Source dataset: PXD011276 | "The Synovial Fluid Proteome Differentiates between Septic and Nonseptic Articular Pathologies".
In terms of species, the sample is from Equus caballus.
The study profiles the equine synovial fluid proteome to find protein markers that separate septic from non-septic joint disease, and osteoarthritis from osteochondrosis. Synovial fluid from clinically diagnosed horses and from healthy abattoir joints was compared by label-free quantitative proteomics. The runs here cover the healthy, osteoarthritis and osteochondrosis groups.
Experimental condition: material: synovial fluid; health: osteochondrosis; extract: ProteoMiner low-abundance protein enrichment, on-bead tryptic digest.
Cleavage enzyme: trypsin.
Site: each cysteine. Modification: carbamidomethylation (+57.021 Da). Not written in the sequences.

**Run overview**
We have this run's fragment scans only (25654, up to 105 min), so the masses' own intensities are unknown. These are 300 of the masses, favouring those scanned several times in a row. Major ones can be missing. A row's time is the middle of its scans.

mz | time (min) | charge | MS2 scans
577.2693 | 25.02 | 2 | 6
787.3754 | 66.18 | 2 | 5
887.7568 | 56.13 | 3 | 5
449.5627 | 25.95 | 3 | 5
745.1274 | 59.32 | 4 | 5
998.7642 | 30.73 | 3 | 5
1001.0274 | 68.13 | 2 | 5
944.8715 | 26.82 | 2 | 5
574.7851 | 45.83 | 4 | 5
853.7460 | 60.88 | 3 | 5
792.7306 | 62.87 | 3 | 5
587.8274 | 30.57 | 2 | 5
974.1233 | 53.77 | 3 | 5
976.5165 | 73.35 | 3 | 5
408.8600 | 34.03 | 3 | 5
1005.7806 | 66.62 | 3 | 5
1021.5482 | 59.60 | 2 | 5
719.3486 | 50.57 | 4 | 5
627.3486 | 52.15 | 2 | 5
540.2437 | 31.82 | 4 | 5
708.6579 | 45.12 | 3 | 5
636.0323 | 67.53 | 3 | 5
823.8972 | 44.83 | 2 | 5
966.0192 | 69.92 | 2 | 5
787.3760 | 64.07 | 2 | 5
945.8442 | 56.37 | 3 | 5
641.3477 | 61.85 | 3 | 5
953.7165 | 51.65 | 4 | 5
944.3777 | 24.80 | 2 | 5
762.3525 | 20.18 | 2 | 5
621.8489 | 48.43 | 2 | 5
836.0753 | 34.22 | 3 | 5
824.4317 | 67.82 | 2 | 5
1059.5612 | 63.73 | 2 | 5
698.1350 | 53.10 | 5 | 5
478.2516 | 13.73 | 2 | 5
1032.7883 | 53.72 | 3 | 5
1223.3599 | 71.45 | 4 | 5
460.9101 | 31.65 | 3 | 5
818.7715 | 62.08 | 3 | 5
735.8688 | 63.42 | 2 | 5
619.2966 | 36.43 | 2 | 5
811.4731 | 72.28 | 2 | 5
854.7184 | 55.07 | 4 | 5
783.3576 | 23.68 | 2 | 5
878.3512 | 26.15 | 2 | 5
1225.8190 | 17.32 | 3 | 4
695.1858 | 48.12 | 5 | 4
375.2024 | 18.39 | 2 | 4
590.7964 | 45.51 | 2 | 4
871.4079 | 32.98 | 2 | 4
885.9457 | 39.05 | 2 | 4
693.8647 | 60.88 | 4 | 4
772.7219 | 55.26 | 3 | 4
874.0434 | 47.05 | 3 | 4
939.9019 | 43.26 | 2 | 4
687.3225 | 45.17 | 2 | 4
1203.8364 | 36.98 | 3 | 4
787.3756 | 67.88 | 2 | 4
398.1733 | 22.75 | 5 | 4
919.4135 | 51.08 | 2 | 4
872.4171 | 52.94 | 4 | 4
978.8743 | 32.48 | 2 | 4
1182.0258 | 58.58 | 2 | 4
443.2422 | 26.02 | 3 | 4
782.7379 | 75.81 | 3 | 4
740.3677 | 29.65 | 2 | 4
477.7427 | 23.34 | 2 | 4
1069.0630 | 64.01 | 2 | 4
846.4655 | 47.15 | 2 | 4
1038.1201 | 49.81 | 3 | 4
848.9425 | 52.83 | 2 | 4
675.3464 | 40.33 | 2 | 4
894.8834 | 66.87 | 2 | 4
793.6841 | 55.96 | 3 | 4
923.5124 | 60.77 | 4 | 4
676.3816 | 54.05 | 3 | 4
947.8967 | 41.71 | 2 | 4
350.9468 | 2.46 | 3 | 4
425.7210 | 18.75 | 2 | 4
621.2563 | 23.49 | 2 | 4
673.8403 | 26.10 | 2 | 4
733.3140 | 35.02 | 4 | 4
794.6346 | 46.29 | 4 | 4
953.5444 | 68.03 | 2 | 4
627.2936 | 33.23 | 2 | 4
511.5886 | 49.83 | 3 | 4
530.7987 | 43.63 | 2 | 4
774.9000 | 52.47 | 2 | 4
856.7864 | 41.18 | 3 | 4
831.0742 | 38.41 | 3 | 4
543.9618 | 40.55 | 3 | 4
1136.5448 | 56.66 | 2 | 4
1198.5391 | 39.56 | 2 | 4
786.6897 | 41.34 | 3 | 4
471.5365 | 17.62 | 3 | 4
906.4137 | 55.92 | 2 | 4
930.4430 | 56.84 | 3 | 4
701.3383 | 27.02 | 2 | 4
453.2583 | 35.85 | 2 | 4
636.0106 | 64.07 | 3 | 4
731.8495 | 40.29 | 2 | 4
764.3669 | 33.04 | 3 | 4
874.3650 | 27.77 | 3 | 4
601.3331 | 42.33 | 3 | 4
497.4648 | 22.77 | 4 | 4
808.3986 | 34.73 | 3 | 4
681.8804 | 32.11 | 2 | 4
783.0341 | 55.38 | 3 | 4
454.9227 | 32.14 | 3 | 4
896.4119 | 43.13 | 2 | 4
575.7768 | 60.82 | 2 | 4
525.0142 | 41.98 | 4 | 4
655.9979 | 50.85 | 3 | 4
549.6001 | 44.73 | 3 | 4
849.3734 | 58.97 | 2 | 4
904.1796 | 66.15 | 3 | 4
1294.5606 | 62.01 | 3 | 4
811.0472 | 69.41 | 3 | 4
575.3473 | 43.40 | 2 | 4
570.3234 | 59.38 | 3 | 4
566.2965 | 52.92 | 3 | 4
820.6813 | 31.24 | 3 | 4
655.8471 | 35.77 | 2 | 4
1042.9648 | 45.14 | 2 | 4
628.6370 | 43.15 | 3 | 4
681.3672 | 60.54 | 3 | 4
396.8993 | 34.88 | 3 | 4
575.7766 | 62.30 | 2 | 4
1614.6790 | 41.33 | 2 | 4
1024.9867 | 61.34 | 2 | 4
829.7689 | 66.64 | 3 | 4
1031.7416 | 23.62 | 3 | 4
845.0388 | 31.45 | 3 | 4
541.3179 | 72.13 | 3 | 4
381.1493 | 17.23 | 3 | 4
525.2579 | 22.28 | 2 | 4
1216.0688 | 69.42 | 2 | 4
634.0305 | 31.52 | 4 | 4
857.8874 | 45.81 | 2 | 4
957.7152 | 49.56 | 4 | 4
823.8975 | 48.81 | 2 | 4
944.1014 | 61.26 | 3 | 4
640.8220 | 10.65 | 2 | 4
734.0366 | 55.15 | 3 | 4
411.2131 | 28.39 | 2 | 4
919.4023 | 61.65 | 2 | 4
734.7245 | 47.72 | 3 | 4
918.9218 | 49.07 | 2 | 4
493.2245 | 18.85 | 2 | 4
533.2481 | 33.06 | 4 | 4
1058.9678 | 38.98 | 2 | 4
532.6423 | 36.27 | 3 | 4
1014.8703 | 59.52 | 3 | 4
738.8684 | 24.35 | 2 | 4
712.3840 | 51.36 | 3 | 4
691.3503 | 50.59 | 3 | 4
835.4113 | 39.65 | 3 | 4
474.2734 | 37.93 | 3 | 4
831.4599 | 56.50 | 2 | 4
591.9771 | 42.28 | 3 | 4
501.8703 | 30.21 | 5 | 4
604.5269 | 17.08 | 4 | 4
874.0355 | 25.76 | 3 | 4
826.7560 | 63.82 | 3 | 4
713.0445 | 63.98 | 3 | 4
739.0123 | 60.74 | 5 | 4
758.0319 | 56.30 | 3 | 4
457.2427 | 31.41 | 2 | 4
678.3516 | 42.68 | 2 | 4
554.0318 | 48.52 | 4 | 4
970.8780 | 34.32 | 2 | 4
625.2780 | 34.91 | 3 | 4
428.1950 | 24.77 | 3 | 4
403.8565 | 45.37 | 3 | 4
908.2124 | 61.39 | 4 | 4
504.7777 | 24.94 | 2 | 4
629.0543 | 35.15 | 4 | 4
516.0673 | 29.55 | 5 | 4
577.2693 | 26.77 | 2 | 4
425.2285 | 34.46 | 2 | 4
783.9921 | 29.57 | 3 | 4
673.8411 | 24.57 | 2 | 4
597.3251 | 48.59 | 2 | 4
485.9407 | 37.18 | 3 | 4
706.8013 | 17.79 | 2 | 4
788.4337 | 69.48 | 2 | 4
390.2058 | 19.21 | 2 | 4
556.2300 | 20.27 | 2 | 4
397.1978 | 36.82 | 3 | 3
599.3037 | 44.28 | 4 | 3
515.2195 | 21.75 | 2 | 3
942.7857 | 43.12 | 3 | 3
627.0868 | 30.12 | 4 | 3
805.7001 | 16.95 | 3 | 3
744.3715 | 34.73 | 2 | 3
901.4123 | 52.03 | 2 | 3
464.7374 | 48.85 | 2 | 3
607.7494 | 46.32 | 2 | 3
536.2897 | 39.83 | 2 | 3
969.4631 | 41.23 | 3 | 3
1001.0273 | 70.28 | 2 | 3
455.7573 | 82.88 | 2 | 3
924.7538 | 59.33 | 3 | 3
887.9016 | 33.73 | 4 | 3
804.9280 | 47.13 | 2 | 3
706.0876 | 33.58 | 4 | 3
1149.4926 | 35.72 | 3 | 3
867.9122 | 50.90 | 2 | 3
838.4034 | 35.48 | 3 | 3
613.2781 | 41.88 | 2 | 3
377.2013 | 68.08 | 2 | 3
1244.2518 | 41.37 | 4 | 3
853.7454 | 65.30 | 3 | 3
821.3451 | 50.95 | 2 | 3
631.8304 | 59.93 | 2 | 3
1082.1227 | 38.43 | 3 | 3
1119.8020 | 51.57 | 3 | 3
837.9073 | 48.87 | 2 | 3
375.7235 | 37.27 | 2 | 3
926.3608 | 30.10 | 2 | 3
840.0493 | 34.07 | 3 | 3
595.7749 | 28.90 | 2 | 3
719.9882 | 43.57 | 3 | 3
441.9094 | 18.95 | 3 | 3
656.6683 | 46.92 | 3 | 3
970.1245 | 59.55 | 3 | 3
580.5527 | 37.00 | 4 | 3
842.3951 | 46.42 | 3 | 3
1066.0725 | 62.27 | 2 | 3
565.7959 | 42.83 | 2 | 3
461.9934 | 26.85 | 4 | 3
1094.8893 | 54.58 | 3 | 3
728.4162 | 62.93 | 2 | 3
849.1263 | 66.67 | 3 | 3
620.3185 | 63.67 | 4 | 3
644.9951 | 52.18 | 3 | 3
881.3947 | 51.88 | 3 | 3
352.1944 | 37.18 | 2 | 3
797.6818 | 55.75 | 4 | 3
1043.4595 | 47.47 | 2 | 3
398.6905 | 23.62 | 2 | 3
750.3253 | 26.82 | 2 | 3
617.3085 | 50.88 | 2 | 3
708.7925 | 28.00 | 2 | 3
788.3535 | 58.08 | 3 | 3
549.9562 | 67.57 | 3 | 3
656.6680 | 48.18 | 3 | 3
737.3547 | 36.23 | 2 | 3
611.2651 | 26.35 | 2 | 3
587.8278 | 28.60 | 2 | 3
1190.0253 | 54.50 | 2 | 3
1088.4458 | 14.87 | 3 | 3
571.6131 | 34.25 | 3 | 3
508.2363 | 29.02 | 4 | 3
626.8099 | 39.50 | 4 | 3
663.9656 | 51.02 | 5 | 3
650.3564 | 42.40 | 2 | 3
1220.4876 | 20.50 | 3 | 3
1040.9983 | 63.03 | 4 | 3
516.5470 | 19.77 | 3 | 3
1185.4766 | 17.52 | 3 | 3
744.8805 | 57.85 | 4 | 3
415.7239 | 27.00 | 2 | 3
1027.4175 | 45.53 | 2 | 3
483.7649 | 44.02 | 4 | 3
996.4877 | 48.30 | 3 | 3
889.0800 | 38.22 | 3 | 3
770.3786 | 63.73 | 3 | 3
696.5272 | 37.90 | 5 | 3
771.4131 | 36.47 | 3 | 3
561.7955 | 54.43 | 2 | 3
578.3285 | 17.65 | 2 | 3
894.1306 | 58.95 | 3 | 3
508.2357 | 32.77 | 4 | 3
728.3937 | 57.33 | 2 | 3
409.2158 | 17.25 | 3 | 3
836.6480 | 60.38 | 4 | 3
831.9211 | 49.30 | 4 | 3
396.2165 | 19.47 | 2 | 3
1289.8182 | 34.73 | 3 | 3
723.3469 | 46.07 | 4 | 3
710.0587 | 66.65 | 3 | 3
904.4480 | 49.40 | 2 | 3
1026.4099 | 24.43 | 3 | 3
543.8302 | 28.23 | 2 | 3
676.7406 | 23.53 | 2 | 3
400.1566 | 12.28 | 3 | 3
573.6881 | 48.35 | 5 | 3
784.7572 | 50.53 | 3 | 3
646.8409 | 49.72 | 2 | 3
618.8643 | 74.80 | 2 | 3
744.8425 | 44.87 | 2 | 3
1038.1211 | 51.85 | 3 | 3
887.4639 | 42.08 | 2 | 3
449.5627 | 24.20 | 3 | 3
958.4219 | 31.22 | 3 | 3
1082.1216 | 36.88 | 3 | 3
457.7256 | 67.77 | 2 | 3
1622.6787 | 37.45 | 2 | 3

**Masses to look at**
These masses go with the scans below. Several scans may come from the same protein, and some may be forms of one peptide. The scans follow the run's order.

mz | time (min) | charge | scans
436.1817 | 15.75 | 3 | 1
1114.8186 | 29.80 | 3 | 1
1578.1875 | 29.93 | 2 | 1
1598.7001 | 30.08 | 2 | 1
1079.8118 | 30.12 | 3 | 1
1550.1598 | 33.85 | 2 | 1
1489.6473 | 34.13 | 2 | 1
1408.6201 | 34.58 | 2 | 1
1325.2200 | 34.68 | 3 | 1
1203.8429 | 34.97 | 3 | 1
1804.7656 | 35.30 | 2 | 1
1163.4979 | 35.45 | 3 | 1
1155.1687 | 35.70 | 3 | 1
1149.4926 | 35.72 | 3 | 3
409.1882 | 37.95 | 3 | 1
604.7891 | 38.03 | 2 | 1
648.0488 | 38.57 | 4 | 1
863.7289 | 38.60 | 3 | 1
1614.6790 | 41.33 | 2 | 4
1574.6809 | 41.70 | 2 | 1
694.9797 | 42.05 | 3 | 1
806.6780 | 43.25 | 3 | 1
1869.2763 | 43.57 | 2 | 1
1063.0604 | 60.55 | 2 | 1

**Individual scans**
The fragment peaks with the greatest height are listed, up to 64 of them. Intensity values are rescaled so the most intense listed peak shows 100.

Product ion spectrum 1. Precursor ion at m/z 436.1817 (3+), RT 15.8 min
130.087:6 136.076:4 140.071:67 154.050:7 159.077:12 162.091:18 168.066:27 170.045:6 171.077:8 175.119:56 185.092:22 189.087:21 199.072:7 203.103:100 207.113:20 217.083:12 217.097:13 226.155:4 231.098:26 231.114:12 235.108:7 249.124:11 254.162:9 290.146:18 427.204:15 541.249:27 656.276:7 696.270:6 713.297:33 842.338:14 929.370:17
Marked peaks: {"175.119": "y1", "290.146": "y2", "427.204": "y3", "541.249": "y4", "656.276": "y5", "713.297": "y6", "842.338": "y7", "929.370": "y8", "231.098": "b2", "696.270": "y6-NH3", "203.103": "a2", "189.087": "internal-SE-CO", "199.072": "internal-SE-H2O", "207.113": "internal-FS-CO", "217.083": "internal-SE", "217.097": "internal-FS-H2O", "235.108": "internal-FS"}
Assignment: TEFSEGDNHDR
Confidence in the match: firm, 99%
Not ruled out: none in contention

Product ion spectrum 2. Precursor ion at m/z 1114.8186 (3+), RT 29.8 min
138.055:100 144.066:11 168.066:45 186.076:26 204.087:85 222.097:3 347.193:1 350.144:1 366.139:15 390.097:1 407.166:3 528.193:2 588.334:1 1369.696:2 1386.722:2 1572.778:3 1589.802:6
Marked peaks: none made
Assignment: unassigned

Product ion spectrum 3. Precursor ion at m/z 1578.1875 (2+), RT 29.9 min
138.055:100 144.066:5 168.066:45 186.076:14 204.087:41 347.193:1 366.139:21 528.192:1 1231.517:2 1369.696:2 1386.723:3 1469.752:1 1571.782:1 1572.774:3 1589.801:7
Marked peaks: none made
Assignment: none found

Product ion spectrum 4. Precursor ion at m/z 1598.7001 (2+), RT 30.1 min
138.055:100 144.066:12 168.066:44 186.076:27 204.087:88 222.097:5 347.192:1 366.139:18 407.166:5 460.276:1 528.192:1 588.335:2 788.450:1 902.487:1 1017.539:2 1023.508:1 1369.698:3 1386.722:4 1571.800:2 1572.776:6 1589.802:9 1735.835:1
Marked peaks: {"347.192": "y3", "460.276": "y4", "588.335": "y5", "788.450": "y7", "902.487": "y8", "1023.508": "b9-NH3", "138.055": "oxonium HexNAc fragment", "144.066": "oxonium HexNAc fragment", "168.066": "oxonium HexNAc-2H2O", "186.076": "oxonium HexNAc-H2O", "204.087": "oxonium HexNAc", "366.139": "oxonium HexHexNAc", "528.192": "oxonium Hex2HexNAc", "1386.722": "Y0", "1589.802": "Y1"}
Assignment: QELN[Glycan:HexNAc5Hex4Fuc1]NSLQLAEK
Confidence in the match: good, 90%
Not ruled out: none in contention

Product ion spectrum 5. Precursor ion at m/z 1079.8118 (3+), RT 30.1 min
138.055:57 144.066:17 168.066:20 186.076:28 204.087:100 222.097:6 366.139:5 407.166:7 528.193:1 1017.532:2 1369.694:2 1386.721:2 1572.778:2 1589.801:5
Marked peaks: none made
Assignment: unidentified

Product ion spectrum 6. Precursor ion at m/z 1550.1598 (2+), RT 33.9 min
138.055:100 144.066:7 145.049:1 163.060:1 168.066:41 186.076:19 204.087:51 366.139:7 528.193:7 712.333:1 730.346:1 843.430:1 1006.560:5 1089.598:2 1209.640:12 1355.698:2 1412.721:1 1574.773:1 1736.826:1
Marked peaks: none made
Assignment: unknown

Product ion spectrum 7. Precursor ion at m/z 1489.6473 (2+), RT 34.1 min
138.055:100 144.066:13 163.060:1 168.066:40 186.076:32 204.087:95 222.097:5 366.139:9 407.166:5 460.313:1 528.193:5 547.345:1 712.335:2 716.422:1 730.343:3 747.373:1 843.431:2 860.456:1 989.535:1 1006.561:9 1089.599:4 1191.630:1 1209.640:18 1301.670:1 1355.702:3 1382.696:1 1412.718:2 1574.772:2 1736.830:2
Marked peaks: {"460.313": "y4", "547.345": "y5", "747.373": "b7", "860.456": "b8", "730.343": "b7-NH3", "843.431": "b8-NH3", "138.055": "oxonium HexNAc fragment", "144.066": "oxonium HexNAc fragment", "168.066": "oxonium HexNAc-2H2O", "186.076": "oxonium HexNAc-H2O", "204.087": "oxonium HexNAc", "366.139": "oxonium HexHexNAc", "528.193": "oxonium Hex2HexNAc", "1006.561": "Y0", "1209.640": "Y1", "1355.702": "Y1+Fuc", "1412.718": "Y2", "1574.772": "Y3", "1736.830": "Y4"}
Assignment: MLN[Glycan:HexNAc5Hex5Fuc1]TSSLLK
Confidence in the match: good, 90%
Not ruled out: none in contention

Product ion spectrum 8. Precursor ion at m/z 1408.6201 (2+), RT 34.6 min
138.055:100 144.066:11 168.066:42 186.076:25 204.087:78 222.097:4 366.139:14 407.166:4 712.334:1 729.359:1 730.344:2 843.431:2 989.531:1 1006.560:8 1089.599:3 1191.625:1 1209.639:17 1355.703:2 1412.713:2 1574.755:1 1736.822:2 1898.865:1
Marked peaks: none made
Assignment: not identified

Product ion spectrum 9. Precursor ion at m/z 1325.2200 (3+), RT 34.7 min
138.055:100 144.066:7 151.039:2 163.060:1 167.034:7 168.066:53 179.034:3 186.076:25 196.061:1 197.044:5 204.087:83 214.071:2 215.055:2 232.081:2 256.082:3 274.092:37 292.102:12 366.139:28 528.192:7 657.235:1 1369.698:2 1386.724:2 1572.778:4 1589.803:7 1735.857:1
Marked peaks: none made
Assignment: not identified

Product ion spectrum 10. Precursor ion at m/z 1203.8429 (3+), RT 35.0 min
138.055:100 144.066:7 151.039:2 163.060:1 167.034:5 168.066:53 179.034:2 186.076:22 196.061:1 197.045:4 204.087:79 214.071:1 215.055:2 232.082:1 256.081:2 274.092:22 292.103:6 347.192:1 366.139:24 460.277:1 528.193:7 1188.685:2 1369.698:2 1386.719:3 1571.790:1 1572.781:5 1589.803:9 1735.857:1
Marked peaks: none made
Assignment: not identified

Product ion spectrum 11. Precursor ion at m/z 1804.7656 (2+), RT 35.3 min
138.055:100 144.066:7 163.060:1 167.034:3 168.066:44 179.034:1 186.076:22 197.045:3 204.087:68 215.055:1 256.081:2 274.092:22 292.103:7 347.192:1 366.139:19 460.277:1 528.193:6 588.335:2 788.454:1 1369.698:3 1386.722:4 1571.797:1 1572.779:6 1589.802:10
Marked peaks: {"347.192": "y3", "460.277": "y4", "588.335": "y5", "788.454": "y7", "138.055": "oxonium HexNAc fragment", "144.066": "oxonium HexNAc fragment", "168.066": "oxonium HexNAc-2H2O", "186.076": "oxonium HexNAc-H2O", "204.087": "oxonium HexNAc", "274.092": "oxonium NeuAc-H2O", "292.103": "oxonium NeuAc", "366.139": "oxonium HexHexNAc", "528.193": "oxonium Hex2HexNAc", "1386.722": "Y0", "1589.802": "Y1"}
Assignment: QELNNSLQLAEK with an N-glycan of about 2222 Da, composition not settled
Confidence in the match: good, 90%
Not ruled out: none in contention

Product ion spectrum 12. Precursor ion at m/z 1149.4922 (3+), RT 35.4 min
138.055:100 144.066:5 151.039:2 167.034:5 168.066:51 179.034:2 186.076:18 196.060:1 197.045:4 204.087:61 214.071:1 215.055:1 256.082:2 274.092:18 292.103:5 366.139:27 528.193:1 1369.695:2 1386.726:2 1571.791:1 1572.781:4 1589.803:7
Marked peaks: none made
Assignment: unknown

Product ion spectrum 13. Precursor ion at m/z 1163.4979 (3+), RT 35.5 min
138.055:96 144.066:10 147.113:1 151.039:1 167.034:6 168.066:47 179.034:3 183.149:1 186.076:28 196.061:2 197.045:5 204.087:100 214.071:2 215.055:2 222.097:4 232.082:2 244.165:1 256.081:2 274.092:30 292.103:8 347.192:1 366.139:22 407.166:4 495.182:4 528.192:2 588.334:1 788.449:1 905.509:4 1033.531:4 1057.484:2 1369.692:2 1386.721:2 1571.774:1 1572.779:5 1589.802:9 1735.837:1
Marked peaks: {"147.113": "y1", "347.192": "y3", "588.334": "y5", "788.449": "y7", "138.055": "oxonium HexNAc fragment", "144.066": "oxonium HexNAc fragment", "168.066": "oxonium HexNAc-2H2O", "186.076": "oxonium HexNAc-H2O", "204.087": "oxonium HexNAc", "274.092": "oxonium NeuAc-H2O", "292.103": "oxonium NeuAc", "366.139": "oxonium HexHexNAc", "528.192": "oxonium Hex2HexNAc", "1386.721": "Y0", "1589.802": "Y1", "1735.837": "Y1+Fuc"}
Assignment: QELN[Glycan:HexNAc5Hex4Fuc1NeuAc1]NSLQLAEK at M+1
Confidence in the match: good, 90%
Not ruled out: none in contention

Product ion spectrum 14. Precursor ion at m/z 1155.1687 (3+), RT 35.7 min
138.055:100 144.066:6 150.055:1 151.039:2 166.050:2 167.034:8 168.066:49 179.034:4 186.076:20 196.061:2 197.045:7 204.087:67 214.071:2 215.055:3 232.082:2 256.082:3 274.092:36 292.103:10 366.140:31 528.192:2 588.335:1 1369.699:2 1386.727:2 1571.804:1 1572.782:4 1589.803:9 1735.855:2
Marked peaks: none made
Assignment: unassigned

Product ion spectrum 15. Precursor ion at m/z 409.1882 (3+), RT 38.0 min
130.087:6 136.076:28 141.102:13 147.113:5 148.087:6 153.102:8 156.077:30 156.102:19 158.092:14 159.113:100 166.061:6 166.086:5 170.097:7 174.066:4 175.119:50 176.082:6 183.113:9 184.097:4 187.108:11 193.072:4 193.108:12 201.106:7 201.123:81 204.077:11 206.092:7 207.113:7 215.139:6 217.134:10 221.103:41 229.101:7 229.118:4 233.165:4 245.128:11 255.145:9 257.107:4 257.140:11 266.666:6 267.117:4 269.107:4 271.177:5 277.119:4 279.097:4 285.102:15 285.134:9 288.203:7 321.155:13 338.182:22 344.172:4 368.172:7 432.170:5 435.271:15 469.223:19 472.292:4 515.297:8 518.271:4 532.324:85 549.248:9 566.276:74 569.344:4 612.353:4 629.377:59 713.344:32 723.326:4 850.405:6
Marked peaks: {"175.119": "y1", "338.182": "y2", "469.223": "y3", "566.276": "y4", "713.344": "y5", "850.405": "y6", "229.118": "b2", "257.107": "b4^2", "158.092": "y1-NH3", "321.155": "y2-NH3", "549.248": "y4-NH3", "201.123": "a2", "432.170": "internal-M[Oxidation]HF", "136.076": "Imm-Y"}
Assignment: N[Deamidated]IM[Oxidation]HFPMYR
Confidence in the match: good, 95%
Not ruled out: none in contention

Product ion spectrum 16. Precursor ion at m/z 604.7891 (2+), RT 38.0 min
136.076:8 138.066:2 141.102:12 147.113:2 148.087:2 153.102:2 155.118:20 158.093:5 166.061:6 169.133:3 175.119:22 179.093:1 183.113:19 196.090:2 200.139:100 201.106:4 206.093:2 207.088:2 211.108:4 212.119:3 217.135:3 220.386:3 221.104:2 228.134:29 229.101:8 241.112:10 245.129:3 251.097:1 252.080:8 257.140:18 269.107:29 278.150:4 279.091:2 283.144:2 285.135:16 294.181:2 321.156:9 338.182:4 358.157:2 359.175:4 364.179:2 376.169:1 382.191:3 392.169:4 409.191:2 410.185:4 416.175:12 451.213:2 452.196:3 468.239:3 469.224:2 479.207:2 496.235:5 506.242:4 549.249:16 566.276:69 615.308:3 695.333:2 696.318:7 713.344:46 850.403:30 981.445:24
Relative to scan 15, this peptide measures about 16.98 Da lighter. The peaks in common include that scan's y1, y2, y3, y4, y5 and y6.
Marked peaks: {"175.119": "y1", "338.182": "y2", "469.224": "y3", "566.276": "y4", "713.344": "y5", "850.403": "y6", "981.445": "y7", "228.134": "b2", "359.175": "b3", "496.235": "b4", "158.093": "y1-NH3", "321.156": "y2-NH3", "451.213": "y3-H2O", "452.196": "y3-NH3", "549.249": "y4-NH3", "696.318": "y5-NH3", "211.108": "b2-NH3", "479.207": "b4-NH3", "200.139": "a2", "468.239": "a4", "201.106": "internal-PM-CO", "217.135": "internal-FP-CO", "229.101": "internal-PM", "241.112": "internal-MH-CO", "245.129": "internal-FP", "257.140": "internal-HF-CO", "269.107": "internal-MH", "285.135": "internal-HF", "376.169": "internal-FPM", "382.191": "internal-IMH", "416.175": "internal-MHF", "136.076": "Imm-Y"}
Assignment: NIMHFPMYR
Confidence in the match: firm, 99%
Not ruled out: none in contention

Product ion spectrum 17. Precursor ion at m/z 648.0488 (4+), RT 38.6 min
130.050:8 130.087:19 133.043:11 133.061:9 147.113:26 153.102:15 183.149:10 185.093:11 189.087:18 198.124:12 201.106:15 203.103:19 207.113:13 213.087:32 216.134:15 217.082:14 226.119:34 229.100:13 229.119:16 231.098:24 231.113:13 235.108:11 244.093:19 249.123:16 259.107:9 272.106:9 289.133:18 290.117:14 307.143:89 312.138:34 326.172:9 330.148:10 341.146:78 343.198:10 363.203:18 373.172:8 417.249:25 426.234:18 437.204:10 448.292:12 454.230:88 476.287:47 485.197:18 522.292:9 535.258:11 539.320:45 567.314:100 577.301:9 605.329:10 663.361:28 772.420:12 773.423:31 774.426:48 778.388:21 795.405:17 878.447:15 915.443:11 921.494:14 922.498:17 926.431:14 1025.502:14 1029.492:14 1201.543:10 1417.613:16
Marked peaks: {"147.113": "y1", "307.143": "y2", "663.361": "y5", "778.388": "y6", "915.443": "y7", "1029.492": "y8", "1201.543": "y10", "1417.613": "y12", "326.172": "b3", "454.230": "b4", "567.314": "b5", "795.405": "b7", "1025.502": "b9", "130.087": "y1-NH3", "289.133": "y2-H2O", "290.117": "y2-NH3", "437.204": "b4-NH3", "878.447": "b8-H2O", "183.149": "a2", "426.234": "a4", "539.320": "a5", "312.138": "internal-PMT-H2O", "330.148": "internal-PMT", "341.146": "internal-PDQ", "133.043": "Imm-C(cam)"}
Assignment: LPDQLPMTEFSEGDNHDRTVCK
Confidence in the match: firm, 99%
Not ruled out: none in contention

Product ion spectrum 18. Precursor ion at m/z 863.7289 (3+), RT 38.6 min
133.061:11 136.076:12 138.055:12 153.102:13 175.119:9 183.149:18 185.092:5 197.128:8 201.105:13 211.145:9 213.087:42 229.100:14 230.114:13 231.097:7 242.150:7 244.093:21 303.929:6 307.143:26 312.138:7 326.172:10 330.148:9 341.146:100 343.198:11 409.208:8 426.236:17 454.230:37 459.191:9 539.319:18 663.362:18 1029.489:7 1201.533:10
Same neutral mass as scan 17, in a different charge state and at about the same time. Recurring here: that scan's b3, b4, y2, y5, y8 and y10.
Marked peaks: {"307.143": "y2", "663.362": "y5", "1029.489": "y8", "1201.533": "y10", "211.145": "b2", "326.172": "b3", "454.230": "b4", "183.149": "a2", "426.236": "a4", "312.138": "internal-PMT-H2O", "330.148": "internal-PMT", "341.146": "internal-PDQ", "459.191": "internal-PMTE"}
Assignment: LPDQLPMTEFSEGDNHDRTVCK
Confidence in the match: good, 90%
Not ruled out: none in contention

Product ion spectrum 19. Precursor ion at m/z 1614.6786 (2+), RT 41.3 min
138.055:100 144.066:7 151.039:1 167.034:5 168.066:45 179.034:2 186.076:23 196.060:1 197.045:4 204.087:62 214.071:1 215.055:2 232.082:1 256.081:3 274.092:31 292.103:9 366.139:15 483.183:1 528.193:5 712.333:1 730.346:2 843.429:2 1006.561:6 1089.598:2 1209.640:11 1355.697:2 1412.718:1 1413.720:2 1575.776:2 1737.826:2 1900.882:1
Marked peaks: none made
Assignment: no peptide assigned

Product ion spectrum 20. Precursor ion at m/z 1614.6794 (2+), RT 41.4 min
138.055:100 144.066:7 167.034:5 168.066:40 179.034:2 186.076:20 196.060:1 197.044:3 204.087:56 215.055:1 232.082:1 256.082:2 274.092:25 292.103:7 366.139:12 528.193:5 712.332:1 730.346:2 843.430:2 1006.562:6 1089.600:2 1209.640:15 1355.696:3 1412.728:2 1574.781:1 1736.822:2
Marked peaks: none made
Assignment: no peptide assigned

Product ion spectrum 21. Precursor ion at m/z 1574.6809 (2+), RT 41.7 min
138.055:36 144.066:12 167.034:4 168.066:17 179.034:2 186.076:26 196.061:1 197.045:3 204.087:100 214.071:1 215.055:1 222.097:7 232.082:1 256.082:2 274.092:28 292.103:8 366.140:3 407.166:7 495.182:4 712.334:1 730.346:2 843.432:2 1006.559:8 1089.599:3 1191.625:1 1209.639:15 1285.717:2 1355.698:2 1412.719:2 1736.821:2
Marked peaks: none made
Assignment: none found

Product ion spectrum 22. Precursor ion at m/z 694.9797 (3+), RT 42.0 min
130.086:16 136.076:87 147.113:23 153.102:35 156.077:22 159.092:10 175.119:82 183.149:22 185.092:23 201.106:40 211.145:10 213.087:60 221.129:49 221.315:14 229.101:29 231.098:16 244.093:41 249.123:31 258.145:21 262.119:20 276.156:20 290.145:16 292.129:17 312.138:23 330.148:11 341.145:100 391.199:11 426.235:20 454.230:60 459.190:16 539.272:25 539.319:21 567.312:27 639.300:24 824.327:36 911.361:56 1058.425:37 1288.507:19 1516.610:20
Marked peaks: {"175.119": "y1", "290.145": "y2", "824.327": "y7", "911.361": "y8", "1058.425": "y9", "1288.507": "y11", "1516.610": "y13", "211.145": "b2", "454.230": "b4", "567.312": "b5", "262.119": "y4-H2O^2", "183.149": "a2", "426.235": "a4", "539.319": "a5", "312.138": "internal-PMT-H2O", "330.148": "internal-PMT", "341.145": "internal-PDQ", "459.190": "internal-PMTE"}
Assignment: LPDQLPMTEFSEGD[Dehydrated]NHDR
Confidence in the match: tentative, 45%
Not ruled out: LPDQLPMTEFSE[Dehydrated]GDNHDR (speculative, 30%); LPDQLPMTEFSEGDNHD[Dehydrated]R (speculative, 5%)

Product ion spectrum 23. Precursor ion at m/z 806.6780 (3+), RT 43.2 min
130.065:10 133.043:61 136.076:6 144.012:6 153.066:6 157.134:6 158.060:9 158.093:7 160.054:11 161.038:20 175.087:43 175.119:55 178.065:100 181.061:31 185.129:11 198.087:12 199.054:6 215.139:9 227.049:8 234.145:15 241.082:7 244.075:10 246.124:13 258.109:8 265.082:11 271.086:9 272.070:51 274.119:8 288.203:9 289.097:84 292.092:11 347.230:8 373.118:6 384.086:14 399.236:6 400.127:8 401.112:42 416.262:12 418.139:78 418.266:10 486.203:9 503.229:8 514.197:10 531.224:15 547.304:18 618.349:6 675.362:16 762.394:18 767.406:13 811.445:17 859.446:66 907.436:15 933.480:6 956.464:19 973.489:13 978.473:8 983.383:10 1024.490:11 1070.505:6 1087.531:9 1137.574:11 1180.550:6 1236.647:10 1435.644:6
Marked peaks: {"175.119": "y1", "288.203": "y2", "416.262": "y3", "547.304": "y4", "675.362": "y5", "762.394": "y6", "859.446": "y7", "973.489": "y8", "1087.531": "y9", "1435.644": "y12", "289.097": "b2", "418.139": "b3", "531.224": "b4", "983.383": "b8", "158.093": "y1-NH3", "399.236": "y3-NH3", "956.464": "y8-NH3", "1070.505": "y9-NH3", "271.086": "b2-H2O", "272.070": "b2-NH3", "400.127": "b3-H2O", "401.112": "b3-NH3", "514.197": "b4-NH3", "133.043": "a1", "503.229": "a4", "258.109": "internal-QE"}
Assignment: CQEILSVDCSTNNPSQMQLR, carrying a calcium ion in place of two protons (+37.947 Da) at an undetermined site
Confidence in the match: good, 90%
Not ruled out: none in contention

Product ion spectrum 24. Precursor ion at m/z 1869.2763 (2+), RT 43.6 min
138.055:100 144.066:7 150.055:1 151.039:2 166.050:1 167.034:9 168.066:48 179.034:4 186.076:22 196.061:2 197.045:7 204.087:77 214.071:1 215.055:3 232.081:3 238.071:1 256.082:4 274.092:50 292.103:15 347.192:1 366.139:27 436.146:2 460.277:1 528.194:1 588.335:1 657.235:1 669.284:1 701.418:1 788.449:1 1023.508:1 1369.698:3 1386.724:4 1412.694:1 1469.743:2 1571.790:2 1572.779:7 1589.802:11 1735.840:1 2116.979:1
Marked peaks: {"347.192": "y3", "460.277": "y4", "588.335": "y5", "701.418": "y6", "788.449": "y7", "669.284": "b6-NH3", "1023.508": "b9-NH3", "138.055": "oxonium HexNAc fragment", "144.066": "oxonium HexNAc fragment", "168.066": "oxonium HexNAc-2H2O", "186.076": "oxonium HexNAc-H2O", "204.087": "oxonium HexNAc", "274.092": "oxonium NeuAc-H2O", "292.103": "oxonium NeuAc", "366.139": "oxonium HexHexNAc", "528.194": "oxonium Hex2HexNAc", "657.235": "oxonium HexHexNAcNeuAc", "1386.724": "Y0", "1589.802": "Y1", "2116.979": "Y4"}
Assignment: QELN[Glycan:HexNAc4Hex5Fuc1NeuAc2]NSLQLAEK
Confidence in the match: good, 90%
Not ruled out: none in contention

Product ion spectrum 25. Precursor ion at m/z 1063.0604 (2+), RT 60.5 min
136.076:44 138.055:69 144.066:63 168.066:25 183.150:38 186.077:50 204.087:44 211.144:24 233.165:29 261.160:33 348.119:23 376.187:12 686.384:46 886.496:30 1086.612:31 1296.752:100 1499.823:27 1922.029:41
Marked peaks: none made
Assignment: unknown

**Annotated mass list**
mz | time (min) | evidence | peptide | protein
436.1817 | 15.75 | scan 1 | TEFSEGDNHDR | CLU
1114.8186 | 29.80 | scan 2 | unknown | -
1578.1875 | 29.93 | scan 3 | unknown | -
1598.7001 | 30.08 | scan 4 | QELN[Glycan:HexNAc5Hex4Fuc1]NSLQLAEK | CLU
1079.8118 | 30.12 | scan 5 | unknown | -
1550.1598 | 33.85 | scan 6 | unknown | -
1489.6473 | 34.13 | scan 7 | MLN[Glycan:HexNAc5Hex5Fuc1]TSSLLK | CLU
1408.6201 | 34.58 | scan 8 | unknown | -
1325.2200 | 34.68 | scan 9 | unknown | -
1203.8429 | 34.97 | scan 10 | unknown | -
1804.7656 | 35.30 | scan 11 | QELNNSLQLAEK, glycosylated (about 2222 Da of glycan, composition uncertain) | CLU
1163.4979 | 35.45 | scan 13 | QELN[Glycan:HexNAc5Hex4Fuc1NeuAc1]NSLQLAEK at M+1 | CLU
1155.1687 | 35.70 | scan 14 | unknown | -
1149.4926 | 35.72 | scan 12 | unknown | -
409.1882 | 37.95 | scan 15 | N[Deamidated]IM[Oxidation]HFPMYR | CLU
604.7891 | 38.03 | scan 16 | NIMHFPMYR | CLU
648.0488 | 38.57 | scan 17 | LPDQLPMTEFSEGDNHDRTVCK | CLU
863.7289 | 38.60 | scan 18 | LPDQLPMTEFSEGDNHDRTVCK | CLU
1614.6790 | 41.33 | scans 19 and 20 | unknown | -
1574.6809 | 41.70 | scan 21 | unknown | -
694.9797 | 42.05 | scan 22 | LPDQLPMTEFSEGD[Dehydrated]NHDR (site uncertain) | CLU
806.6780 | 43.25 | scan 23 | CQEILSVDCSTNNPSQMQLR, carrying a calcium ion in place of two protons (+37.947 Da) at an undetermined site | CLU
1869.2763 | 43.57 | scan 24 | QELN[Glycan:HexNAc4Hex5Fuc1NeuAc2]NSLQLAEK | CLU
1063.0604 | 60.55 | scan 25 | unknown | -

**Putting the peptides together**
- Scans 1, 4, 7, 11, 13, 15, 16, 17, 18, 22, 23 and 24: 7 peptides of Clusterin (CLU, Q29482). These scans cover residues 228-236, 265-286, 305-336 and 352-360 of its 449 residues.